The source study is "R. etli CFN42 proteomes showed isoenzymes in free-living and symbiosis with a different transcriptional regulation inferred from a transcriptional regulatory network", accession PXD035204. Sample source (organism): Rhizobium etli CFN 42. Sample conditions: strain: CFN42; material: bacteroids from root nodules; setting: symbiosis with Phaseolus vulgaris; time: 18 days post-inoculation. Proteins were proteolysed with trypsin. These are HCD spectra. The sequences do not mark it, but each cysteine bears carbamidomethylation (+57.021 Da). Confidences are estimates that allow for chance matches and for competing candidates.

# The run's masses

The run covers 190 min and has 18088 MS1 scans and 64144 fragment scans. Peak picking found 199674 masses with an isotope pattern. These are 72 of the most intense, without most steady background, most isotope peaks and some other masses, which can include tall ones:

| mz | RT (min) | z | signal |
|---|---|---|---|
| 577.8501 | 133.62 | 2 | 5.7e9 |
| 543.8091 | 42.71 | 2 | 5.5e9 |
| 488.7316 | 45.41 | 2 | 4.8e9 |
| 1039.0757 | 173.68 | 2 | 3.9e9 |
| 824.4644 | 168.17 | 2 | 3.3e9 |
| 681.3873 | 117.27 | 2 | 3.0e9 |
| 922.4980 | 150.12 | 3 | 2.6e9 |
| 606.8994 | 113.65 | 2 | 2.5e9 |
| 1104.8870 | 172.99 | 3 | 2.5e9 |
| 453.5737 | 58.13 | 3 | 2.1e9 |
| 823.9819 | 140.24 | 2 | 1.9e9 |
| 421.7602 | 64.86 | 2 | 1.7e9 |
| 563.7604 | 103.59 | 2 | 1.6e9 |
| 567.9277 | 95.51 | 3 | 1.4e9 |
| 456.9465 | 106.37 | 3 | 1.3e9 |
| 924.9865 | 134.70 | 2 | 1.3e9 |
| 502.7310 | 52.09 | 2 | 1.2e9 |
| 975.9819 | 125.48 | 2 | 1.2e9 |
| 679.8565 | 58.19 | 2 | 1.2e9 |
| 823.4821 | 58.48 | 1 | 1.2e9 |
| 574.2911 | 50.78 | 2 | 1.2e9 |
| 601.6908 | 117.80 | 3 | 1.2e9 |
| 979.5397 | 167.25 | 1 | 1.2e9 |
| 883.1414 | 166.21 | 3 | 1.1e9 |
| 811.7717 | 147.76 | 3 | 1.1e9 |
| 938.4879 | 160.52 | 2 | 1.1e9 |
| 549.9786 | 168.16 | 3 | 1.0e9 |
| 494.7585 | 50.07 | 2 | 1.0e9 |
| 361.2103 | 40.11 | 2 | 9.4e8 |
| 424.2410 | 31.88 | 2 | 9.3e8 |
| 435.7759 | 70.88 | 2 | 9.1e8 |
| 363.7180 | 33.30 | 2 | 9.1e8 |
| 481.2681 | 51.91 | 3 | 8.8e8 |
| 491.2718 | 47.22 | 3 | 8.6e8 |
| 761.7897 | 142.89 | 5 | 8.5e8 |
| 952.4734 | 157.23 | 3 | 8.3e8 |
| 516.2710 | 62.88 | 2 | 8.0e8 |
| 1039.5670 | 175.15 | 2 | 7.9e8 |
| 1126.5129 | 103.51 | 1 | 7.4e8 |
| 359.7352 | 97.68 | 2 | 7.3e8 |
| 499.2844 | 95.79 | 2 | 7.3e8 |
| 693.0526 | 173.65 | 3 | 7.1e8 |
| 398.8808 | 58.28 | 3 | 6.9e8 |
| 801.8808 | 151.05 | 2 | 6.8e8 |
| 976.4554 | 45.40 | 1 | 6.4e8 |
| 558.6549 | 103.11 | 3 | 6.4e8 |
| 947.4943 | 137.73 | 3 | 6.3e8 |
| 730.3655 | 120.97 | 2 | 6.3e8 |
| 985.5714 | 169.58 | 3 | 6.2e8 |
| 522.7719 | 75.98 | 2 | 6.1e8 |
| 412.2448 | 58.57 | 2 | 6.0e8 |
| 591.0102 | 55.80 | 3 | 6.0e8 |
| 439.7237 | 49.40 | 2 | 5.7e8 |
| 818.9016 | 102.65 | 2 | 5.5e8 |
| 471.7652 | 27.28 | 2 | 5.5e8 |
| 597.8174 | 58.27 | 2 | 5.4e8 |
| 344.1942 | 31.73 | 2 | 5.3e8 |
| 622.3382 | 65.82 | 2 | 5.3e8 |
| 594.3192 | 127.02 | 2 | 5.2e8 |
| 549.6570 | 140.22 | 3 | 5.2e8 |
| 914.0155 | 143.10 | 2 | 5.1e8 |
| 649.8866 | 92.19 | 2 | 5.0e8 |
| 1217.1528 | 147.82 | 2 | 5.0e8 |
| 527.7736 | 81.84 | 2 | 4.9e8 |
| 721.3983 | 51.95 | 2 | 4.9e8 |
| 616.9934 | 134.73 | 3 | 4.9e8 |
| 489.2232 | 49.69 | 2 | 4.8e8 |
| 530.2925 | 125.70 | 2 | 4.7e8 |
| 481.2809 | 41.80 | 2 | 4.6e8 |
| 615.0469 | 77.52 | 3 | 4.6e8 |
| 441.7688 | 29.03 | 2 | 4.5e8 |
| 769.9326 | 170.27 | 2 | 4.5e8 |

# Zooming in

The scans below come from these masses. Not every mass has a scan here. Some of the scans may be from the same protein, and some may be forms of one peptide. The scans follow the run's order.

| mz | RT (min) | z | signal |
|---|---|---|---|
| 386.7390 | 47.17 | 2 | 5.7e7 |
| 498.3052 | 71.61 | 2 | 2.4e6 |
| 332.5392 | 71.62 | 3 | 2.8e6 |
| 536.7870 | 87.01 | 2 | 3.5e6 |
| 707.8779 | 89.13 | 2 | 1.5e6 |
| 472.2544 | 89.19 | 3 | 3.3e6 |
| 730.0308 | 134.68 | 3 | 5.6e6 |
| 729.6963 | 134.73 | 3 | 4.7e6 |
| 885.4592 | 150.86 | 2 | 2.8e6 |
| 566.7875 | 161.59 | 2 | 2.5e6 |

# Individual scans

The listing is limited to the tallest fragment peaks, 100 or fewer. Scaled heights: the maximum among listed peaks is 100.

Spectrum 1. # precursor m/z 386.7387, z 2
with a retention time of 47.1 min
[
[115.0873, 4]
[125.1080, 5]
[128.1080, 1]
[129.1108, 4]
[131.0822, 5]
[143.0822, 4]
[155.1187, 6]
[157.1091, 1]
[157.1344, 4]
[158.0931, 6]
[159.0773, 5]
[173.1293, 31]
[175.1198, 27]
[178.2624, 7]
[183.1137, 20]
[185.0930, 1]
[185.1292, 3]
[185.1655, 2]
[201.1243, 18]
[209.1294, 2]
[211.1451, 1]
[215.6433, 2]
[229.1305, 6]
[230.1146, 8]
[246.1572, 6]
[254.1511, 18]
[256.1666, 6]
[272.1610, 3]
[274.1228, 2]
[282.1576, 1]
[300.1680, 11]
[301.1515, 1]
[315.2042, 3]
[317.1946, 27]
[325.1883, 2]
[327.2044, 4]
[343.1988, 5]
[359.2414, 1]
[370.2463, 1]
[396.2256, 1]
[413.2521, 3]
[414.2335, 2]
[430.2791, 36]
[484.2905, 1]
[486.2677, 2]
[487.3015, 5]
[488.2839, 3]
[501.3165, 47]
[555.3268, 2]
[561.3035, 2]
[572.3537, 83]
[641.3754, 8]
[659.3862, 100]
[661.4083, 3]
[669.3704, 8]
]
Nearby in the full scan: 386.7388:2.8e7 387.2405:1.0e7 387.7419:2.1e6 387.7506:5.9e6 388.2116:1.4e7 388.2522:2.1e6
Likeliest peptide: LSAAIAAR
Certainty: 50%
Next best: ISAALAAR (prob. 50%)
Leucine and isoleucine cannot be told apart here.
Annotated peaks (first sequence):
m/z 115.09: int AA-CO
m/z 131.08: int SA-CO
m/z 143.08: int AA
m/z 157.11: y(1)-H2O
m/z 157.13: int AI-CO
m/z 158.09: y(1)-NH3
m/z 159.08: int SA
m/z 173.13: a(2)
m/z 175.12: y(1)
m/z 183.11: b(2)-H2O
m/z 185.13: int AI
m/z 201.12: b(2)
m/z 215.64: y(4)++
m/z 229.13: y(2)-NH3
m/z 230.11: int SAA
m/z 246.16: y(2)
m/z 254.15: b(3)-H2O
m/z 256.17: int AAI
m/z 272.16: b(3)
m/z 300.17: y(3)-NH3
m/z 315.20: a(4)
m/z 317.19: y(3)
m/z 325.19: b(4)-H2O
m/z 327.20: int AAIA
m/z 343.20: b(4)
m/z 413.25: y(4)-NH3
m/z 430.28: y(4)
m/z 484.29: y(5)-NH3
m/z 501.32: y(5)
m/z 555.33: y(6)-NH3
m/z 572.35: y(6)
m/z 641.38: y(7)-H2O
m/z 659.39: y(7)

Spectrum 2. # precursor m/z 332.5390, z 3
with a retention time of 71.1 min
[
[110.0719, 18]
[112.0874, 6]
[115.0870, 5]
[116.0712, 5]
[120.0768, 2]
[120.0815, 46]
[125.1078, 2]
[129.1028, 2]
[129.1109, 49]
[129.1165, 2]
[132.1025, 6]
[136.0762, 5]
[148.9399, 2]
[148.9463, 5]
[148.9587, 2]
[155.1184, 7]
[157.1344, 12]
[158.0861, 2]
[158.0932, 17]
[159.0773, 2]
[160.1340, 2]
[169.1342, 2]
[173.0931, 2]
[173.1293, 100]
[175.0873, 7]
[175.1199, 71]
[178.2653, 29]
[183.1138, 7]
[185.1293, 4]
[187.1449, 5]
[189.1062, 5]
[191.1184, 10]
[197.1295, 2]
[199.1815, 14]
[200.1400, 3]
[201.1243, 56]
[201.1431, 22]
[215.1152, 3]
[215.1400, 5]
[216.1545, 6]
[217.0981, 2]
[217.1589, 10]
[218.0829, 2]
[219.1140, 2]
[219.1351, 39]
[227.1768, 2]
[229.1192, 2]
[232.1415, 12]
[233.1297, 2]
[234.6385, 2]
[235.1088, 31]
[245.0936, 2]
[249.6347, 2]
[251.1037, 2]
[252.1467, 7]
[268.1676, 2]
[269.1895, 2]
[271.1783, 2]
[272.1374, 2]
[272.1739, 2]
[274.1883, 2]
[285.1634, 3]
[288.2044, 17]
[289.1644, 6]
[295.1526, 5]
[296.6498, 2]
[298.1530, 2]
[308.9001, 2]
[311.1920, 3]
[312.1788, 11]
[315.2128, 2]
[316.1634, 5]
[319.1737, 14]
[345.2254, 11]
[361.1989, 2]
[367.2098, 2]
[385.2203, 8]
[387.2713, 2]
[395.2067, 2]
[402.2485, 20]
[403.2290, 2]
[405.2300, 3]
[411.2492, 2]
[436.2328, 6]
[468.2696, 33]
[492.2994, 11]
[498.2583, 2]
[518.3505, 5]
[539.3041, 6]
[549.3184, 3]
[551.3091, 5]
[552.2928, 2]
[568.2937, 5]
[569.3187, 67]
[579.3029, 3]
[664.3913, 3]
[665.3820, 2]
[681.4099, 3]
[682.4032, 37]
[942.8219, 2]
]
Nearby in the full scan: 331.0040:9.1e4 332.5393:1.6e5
Likeliest peptide: ISLLTGVHR
Certainty: 99%
Annotated peaks:
m/z 110.07: imm H
m/z 112.09: imm R-NH3
m/z 158.09: y(1)-NH3
m/z 159.08: int TG
m/z 173.13: a(2)
m/z 175.12: y(1)
m/z 183.11: b(2)-H2O
m/z 187.14: int LT-CO
m/z 197.13: int LT-H2O
m/z 199.18: int LL-CO
m/z 201.12: b(2)
m/z 215.14: int LT
m/z 227.18: int LL
m/z 234.64: y(4)++
m/z 285.16: y(5)++
m/z 295.15: y(2)-NH3
m/z 312.18: y(2)
m/z 395.21: int TGVH
m/z 402.25: b(8)-H2O++
m/z 411.25: y(3)
m/z 468.27: y(4)
m/z 551.31: y(5)-H2O
m/z 552.29: y(5)-NH3
m/z 569.32: y(5)
m/z 664.39: y(6)-H2O
m/z 665.38: y(6)-NH3
m/z 682.40: y(6)

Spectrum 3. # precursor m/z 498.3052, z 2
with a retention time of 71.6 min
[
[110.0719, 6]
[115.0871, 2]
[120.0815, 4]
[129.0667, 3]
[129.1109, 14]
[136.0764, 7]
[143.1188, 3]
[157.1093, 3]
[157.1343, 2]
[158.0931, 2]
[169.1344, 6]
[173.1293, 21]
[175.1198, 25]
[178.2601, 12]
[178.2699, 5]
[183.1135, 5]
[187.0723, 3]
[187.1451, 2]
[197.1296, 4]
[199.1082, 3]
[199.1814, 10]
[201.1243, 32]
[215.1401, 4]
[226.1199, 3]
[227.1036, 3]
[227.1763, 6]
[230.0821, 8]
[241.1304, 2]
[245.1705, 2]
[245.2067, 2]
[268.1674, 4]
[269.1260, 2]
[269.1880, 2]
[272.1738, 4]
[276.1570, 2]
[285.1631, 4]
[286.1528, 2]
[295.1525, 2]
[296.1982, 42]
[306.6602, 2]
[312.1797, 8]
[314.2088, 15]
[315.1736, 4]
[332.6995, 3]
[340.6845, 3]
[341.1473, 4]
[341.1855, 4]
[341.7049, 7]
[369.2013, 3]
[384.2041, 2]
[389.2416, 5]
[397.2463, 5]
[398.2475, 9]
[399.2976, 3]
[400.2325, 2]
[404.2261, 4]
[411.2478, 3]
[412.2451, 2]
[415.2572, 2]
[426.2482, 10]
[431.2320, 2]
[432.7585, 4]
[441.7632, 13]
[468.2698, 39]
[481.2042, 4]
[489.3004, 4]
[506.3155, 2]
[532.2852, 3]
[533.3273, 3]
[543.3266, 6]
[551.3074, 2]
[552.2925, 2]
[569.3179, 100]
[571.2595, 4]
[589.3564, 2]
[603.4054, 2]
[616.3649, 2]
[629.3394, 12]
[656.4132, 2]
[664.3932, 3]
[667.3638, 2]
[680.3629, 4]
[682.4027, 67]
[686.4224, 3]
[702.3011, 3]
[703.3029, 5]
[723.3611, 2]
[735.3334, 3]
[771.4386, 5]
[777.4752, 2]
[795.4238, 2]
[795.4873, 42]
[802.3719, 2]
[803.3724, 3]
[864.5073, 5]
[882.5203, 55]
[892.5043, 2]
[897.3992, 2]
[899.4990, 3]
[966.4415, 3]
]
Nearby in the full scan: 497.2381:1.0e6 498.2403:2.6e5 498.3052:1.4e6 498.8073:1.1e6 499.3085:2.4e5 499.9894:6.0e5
Same neutral mass as scan 2, in a different charge state and at about the same time. Shared peaks include scan 2's b(2), y(1), y(2), y(3), y(4), y(5), y(5)++ and y(6).
Likeliest peptide: ISLLTGVHR
Certainty: 99%
Annotated peaks:
m/z 110.07: imm H
m/z 157.11: y(1)-H2O
m/z 158.09: y(1)-NH3
m/z 173.13: a(2)
m/z 175.12: y(1)
m/z 183.11: b(2)-H2O
m/z 187.15: int LT-CO
m/z 197.13: int LT-H2O
m/z 199.18: int LL-CO
m/z 201.12: b(2)
m/z 215.14: int LT
m/z 227.18: int LL
m/z 276.16: y(5)-H2O++
m/z 285.16: y(5)++
m/z 295.15: y(2)-NH3
m/z 296.20: b(3)-H2O
m/z 312.18: y(2)
m/z 314.21: b(3)
m/z 332.70: y(6)-H2O++
m/z 341.70: y(6)++
m/z 389.24: y(7)-H2O++
m/z 398.25: y(7)++
m/z 411.25: y(3)
m/z 415.26: int SLLT
m/z 432.76: y(8)-H2O++
m/z 441.76: y(8)++
m/z 468.27: y(4)
m/z 489.30: precursor-H2O++
m/z 551.31: y(5)-H2O
m/z 552.29: y(5)-NH3
m/z 569.32: y(5)
m/z 664.39: y(6)-H2O
m/z 682.40: y(6)
m/z 777.48: y(7)-H2O
m/z 795.49: y(7)
m/z 864.51: y(8)-H2O
m/z 882.52: y(8)

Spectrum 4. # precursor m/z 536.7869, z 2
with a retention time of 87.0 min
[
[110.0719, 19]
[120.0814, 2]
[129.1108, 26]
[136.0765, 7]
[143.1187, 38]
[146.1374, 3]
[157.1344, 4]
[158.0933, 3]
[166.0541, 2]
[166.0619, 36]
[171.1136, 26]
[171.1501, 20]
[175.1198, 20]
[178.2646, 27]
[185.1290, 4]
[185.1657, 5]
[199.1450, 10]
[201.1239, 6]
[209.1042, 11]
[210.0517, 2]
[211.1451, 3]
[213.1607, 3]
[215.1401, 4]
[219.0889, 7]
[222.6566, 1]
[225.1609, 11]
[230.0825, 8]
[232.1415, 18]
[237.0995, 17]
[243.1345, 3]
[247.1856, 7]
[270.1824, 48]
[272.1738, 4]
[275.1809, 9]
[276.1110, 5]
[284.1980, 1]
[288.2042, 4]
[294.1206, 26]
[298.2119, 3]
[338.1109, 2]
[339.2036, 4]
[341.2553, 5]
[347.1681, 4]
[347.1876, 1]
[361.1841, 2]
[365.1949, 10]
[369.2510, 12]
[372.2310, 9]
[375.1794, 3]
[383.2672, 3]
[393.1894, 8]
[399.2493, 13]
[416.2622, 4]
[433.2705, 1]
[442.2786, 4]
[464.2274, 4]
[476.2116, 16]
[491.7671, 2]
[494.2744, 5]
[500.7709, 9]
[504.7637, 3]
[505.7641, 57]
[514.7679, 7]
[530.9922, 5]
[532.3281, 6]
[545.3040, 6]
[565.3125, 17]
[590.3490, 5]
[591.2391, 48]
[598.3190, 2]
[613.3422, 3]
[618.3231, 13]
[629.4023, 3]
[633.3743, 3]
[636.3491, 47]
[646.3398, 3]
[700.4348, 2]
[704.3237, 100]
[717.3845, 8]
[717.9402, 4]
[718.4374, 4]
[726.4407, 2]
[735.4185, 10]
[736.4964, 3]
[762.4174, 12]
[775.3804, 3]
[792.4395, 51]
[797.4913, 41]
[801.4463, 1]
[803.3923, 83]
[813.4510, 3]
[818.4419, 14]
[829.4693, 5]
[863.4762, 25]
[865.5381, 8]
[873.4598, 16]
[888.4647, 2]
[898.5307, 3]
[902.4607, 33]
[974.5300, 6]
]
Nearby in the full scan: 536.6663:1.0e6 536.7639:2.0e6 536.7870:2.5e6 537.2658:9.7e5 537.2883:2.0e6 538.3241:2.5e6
Likeliest peptide: GIVVLDEDGR
Certainty: 99%
Annotated peaks:
m/z 143.12: a(2)
m/z 158.09: y(1)-NH3
m/z 171.11: b(2)
m/z 175.12: y(1)
m/z 232.14: y(2)
m/z 270.18: b(3)
m/z 341.26: a(4)
m/z 347.17: y(3)
m/z 369.25: b(4)
m/z 476.21: y(4)
m/z 591.24: y(5)
m/z 704.32: y(6)
m/z 803.39: y(7)
m/z 902.46: y(8)

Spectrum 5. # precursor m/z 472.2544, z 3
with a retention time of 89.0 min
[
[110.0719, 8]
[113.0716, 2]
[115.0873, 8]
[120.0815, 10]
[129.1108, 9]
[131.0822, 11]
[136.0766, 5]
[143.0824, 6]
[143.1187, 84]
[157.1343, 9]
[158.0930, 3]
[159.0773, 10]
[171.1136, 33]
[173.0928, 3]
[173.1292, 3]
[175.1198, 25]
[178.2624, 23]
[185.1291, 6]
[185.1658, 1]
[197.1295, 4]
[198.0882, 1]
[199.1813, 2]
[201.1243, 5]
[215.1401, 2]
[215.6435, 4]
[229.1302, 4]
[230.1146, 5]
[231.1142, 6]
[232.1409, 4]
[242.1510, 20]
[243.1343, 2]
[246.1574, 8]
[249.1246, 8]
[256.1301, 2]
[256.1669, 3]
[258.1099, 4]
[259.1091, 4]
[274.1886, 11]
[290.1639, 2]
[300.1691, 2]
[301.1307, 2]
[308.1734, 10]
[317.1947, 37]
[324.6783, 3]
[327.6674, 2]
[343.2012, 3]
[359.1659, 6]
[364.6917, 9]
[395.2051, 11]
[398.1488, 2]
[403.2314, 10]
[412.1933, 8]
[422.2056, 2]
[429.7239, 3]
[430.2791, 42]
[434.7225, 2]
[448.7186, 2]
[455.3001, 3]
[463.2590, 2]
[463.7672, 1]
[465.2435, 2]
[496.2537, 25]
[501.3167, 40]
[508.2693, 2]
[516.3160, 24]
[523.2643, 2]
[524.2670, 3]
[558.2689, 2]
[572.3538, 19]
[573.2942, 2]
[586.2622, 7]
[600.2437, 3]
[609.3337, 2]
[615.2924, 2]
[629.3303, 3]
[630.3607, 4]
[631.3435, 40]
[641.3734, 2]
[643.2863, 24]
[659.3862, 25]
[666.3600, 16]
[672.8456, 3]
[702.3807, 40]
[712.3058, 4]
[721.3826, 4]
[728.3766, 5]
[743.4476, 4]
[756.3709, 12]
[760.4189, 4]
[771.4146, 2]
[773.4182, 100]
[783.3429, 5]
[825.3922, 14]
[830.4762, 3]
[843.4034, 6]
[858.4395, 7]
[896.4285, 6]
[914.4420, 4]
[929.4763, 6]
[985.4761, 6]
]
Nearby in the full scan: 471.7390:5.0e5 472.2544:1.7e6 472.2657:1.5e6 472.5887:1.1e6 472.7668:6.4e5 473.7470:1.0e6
Likeliest peptide: AVHYDGISAALAAR
Certainty: 99%
Annotated peaks:
m/z 110.07: imm H
m/z 115.09: int AA-CO
m/z 131.08: int SA-CO
m/z 136.08: imm Y
m/z 143.08: int AA
m/z 143.12: a(2)
m/z 157.13: int AL-CO
m/z 158.09: y(1)-NH3
m/z 159.08: int SA
m/z 171.11: b(2)
m/z 173.13: int IS-CO
m/z 175.12: y(1)
m/z 185.13: int AL
m/z 201.12: int IS
m/z 215.64: y(4)++
m/z 229.13: y(2)-NH3
m/z 230.11: int SAA
m/z 246.16: y(2)
m/z 256.17: int AAL
m/z 290.16: b(3)-H2O
m/z 300.17: y(3)-NH3
m/z 301.13: int HY
m/z 308.17: b(3)
m/z 317.19: y(3)
m/z 343.20: int ISAA
m/z 422.21: b(8)++
m/z 430.28: y(4)
m/z 448.72: b(9)-H2O++
m/z 501.32: y(5)
m/z 558.27: a(5)
m/z 572.35: y(6)
m/z 586.26: b(5)
m/z 615.29: a(6)
m/z 641.37: y(7)-H2O
m/z 643.29: b(6)
m/z 659.39: y(7)
m/z 728.38: a(7)
m/z 756.37: b(7)
m/z 825.39: b(8)-H2O
m/z 843.40: b(8)
m/z 896.43: b(9)-H2O
m/z 914.44: b(9)
m/z 985.48: b(10)
Likely interfering peptide: GIAADIEVR (2+, m/z 472.27): b(3) 242.15, y(2) 274.19, y(3) 403.23, y(4) 516.32, y(5) 631.34, y(6) 702.38, y(7) 773.42

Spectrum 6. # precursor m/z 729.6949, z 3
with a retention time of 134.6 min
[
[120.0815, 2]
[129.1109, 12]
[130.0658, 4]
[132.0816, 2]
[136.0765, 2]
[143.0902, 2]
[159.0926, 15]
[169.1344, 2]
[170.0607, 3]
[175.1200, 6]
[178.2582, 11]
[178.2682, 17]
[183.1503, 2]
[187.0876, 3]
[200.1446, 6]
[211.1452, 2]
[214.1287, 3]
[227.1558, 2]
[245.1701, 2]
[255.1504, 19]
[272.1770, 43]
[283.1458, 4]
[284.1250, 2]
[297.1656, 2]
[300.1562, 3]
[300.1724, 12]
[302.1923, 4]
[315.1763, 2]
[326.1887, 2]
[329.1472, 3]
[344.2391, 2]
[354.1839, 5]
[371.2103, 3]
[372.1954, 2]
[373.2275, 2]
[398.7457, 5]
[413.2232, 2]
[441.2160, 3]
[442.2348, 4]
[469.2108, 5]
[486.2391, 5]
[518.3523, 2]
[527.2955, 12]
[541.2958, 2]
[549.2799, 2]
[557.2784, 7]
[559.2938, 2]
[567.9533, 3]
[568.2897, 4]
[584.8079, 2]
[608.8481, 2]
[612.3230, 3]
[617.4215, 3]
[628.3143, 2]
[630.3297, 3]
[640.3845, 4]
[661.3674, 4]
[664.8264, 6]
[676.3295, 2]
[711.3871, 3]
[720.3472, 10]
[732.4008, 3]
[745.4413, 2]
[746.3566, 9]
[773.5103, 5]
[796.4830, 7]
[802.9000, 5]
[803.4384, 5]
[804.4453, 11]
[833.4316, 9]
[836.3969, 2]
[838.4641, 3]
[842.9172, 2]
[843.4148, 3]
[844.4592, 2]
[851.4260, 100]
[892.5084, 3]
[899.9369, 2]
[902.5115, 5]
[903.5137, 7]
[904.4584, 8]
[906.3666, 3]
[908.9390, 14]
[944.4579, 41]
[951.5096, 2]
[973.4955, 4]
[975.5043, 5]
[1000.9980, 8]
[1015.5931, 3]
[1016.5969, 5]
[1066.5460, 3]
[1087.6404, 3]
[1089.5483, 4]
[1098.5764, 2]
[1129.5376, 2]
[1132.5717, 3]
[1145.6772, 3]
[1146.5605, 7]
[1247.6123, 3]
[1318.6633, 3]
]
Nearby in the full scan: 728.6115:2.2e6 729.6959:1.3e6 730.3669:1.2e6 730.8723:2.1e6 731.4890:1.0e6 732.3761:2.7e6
Likeliest peptide: WLADPLYCDAADRPSALPR
Certainty: 99%
Annotated peaks:
m/z 136.08: imm Y
m/z 159.09: imm W
m/z 175.12: y(1)
m/z 183.15: int PL-CO
m/z 211.15: int PL
m/z 255.15: y(2)-NH3
m/z 272.18: y(2)
m/z 284.13: int ADP
m/z 300.16: int LAD
m/z 300.17: b(2)
m/z 371.21: b(3)
m/z 398.75: y(7)++
m/z 486.24: b(4)
m/z 527.30: y(10)++
m/z 584.81: y(11)++
m/z 640.38: y(6)
m/z 664.83: y(12)++
m/z 746.36: y(13)++
m/z 796.48: y(7)
m/z 802.90: y(14)++
m/z 842.92: y(15)-NH3++
m/z 843.41: y(15)-NH3++ 13C
m/z 851.43: y(15)++
m/z 899.94: y(16)-H2O++
m/z 908.94: y(16)++
m/z 944.46: y(17)++
m/z 1001.00: y(18)++

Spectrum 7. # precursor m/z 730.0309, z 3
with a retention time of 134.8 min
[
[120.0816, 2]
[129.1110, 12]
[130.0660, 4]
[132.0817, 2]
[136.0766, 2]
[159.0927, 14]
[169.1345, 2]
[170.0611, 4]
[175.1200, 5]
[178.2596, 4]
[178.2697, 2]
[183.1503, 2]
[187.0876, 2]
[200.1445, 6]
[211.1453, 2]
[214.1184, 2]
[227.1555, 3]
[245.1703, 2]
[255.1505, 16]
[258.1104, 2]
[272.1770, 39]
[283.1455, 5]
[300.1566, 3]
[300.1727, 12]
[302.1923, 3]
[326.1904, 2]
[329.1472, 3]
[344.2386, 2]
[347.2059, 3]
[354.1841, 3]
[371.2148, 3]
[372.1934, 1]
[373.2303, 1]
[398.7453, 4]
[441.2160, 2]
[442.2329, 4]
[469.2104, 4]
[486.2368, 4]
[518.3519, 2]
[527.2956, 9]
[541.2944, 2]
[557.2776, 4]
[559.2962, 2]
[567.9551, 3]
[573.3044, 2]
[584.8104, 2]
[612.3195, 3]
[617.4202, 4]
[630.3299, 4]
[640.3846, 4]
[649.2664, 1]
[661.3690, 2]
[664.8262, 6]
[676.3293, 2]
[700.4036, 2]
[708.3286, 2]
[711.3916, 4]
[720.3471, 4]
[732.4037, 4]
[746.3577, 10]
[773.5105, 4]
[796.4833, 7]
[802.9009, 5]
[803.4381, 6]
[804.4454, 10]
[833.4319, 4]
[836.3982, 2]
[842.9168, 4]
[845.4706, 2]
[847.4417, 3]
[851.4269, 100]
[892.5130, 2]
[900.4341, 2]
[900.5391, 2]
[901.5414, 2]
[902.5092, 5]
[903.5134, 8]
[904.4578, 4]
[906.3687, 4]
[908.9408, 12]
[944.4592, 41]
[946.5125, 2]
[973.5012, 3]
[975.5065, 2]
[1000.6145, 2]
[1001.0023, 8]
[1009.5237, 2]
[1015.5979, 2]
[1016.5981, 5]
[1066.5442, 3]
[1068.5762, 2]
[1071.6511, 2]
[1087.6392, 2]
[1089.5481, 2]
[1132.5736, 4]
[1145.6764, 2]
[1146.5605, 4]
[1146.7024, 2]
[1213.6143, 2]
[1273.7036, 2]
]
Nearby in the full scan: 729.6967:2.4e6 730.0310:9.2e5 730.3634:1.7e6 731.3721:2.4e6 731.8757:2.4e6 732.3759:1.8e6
Likeliest peptide: WLADPLYCDAADRPSALPR at M+1
Certainty: 99%
Annotated peaks:
m/z 136.08: imm Y
m/z 159.09: imm W
m/z 175.12: y(1)
m/z 183.15: int PL-CO
m/z 211.15: int PL
m/z 258.11: int DAA
m/z 300.16: int LAD
m/z 300.17: b(2)
m/z 398.75: y(7)++
m/z 486.24: b(4)
m/z 527.30: y(10)++
m/z 584.81: y(11)++
m/z 640.38: y(6)
m/z 649.27: int PLYCD
m/z 664.83: y(12)++
m/z 746.36: y(13)++
m/z 796.48: y(7)
m/z 802.90: y(14)++
m/z 842.92: y(15)-NH3++
m/z 851.43: y(15)++
m/z 900.43: y(16)-NH3++
m/z 908.94: y(16)++
m/z 944.46: y(17)++
m/z 1001.00: y(18)++

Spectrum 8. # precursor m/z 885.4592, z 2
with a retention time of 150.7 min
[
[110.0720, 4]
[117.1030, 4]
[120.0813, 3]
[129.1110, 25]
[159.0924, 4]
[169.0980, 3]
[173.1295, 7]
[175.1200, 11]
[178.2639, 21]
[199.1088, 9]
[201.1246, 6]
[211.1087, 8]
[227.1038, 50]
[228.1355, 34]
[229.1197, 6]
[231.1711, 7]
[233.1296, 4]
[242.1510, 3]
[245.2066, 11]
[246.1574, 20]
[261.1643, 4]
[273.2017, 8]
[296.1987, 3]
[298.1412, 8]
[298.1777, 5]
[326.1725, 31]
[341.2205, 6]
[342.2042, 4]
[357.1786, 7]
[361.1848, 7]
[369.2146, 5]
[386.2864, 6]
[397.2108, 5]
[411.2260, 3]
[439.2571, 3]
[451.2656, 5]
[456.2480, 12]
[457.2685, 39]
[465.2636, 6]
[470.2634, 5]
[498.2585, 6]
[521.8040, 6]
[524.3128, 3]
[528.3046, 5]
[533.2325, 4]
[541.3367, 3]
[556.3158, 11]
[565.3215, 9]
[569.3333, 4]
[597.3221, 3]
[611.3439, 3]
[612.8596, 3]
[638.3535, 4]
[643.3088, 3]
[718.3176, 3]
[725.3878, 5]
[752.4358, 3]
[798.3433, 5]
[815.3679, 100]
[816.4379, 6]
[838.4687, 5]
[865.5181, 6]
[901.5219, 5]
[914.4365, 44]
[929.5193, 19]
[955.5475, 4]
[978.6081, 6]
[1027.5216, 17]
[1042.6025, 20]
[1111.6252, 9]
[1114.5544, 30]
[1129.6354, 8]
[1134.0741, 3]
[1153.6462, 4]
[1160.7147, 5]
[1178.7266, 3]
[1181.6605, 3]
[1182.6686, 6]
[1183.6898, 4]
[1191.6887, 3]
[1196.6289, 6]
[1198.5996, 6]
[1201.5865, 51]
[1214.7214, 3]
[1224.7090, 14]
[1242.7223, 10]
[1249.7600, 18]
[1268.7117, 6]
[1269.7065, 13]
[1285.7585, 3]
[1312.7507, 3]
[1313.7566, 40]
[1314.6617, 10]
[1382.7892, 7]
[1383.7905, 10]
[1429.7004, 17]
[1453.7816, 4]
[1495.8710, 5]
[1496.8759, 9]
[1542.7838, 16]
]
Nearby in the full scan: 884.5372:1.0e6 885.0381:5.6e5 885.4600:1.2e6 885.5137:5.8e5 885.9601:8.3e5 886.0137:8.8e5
Likeliest peptide: VQLDLSSIVPNAGDDAR
Certainty: 99%
Annotated peaks:
m/z 175.12: y(1)
m/z 211.11: b(2)-NH3
m/z 228.14: b(2)
m/z 246.16: y(2)
m/z 341.22: b(3)
m/z 342.20: int LDL
m/z 357.18: int QLD
m/z 361.18: y(3)
m/z 456.25: b(4)
m/z 470.26: int QLDL
m/z 533.23: y(5)
m/z 541.34: a(5)
m/z 569.33: b(5)
m/z 638.35: b(6)-H2O
m/z 718.32: y(7)
m/z 725.39: b(7)-H2O
m/z 798.34: y(8)-NH3
m/z 815.37: y(8)
m/z 838.47: b(8)-H2O
m/z 914.44: y(9)
m/z 955.55: b(9)
m/z 1027.52: y(10)
m/z 1114.55: y(11)
m/z 1201.59: y(12)
m/z 1314.66: y(13)
m/z 1429.70: y(14)
m/z 1542.78: y(15)

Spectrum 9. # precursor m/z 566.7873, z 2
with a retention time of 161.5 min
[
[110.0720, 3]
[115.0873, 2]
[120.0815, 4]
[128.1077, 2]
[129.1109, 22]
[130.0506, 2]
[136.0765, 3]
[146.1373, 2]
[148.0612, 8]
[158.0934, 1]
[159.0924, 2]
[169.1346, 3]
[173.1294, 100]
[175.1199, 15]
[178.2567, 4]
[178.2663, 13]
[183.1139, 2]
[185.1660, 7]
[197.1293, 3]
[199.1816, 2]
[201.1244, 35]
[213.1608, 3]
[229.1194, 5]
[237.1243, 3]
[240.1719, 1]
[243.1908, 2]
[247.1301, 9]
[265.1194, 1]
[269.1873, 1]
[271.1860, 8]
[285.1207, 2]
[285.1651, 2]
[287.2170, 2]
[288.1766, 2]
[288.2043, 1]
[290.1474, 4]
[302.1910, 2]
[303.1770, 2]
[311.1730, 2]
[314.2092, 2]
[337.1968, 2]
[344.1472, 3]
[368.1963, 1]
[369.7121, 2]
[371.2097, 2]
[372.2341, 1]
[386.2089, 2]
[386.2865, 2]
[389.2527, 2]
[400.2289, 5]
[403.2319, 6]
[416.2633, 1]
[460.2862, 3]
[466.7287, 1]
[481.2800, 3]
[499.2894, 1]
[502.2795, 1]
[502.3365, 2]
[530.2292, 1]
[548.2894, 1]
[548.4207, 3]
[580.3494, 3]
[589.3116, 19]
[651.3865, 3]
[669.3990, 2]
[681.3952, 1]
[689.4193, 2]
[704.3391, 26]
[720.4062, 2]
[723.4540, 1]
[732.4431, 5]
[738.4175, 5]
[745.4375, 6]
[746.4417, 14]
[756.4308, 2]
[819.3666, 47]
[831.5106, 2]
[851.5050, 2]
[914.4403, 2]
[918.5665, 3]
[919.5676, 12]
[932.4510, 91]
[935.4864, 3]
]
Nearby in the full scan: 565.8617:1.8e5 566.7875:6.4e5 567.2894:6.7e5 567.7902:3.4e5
Likeliest peptide: SILDDWLDR
Certainty: 99%
Annotated peaks:
m/z 158.09: y(1)-NH3
m/z 159.09: imm W
m/z 173.13: a(2)
m/z 175.12: y(1)
m/z 183.11: b(2)-H2O
m/z 201.12: b(2)
m/z 229.12: int LD
m/z 290.15: y(2)
m/z 314.21: b(3)
m/z 344.15: int LDD
m/z 386.21: y(3)-NH3
m/z 403.23: y(3)
m/z 466.73: y(7)++
m/z 530.23: int LDDW
m/z 589.31: y(4)
m/z 704.34: y(5)
m/z 819.37: y(6)
m/z 914.44: y(7)-H2O
m/z 932.45: y(7)

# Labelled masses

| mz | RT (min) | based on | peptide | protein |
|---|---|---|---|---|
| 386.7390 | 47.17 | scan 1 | LSAAIAAR (I or L uncertain) | Hypothetical conserved protein (Q2JZC0) |
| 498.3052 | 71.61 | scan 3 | ISLLTGVHR | Hypothetical conserved protein (Q2JZC0) |
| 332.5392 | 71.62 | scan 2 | ISLLTGVHR | Hypothetical conserved protein (Q2JZC0) |
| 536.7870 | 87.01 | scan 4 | GIVVLDEDGR | Hypothetical conserved protein (Q2JZC0) |
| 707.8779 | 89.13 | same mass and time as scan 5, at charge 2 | AVHYDGISAALAAR | Hypothetical conserved protein (Q2JZC0) |
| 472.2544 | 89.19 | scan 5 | AVHYDGISAALAAR | Hypothetical conserved protein (Q2JZC0) |
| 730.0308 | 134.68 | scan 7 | WLADPLYCDAADRPSALPR at M+1 | Hypothetical conserved protein (Q2JZC0) |
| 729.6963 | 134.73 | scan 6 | WLADPLYCDAADRPSALPR | Hypothetical conserved protein (Q2JZC0) |
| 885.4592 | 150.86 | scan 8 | VQLDLSSIVPNAGDDAR | Hypothetical conserved protein (Q2JZC0) |
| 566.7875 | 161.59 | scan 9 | SILDDWLDR | Hypothetical conserved protein (Q2JZC0) |

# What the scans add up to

- Scans 1, 2, 3, 4, 5, 6, 7, 8 and 9: 7 peptides of Hypothetical conserved protein (RHE_PF00175, Q2JZC0). These scans cover residues 78-86, 116-134, 158-193 and 223-236 of its 297 residues.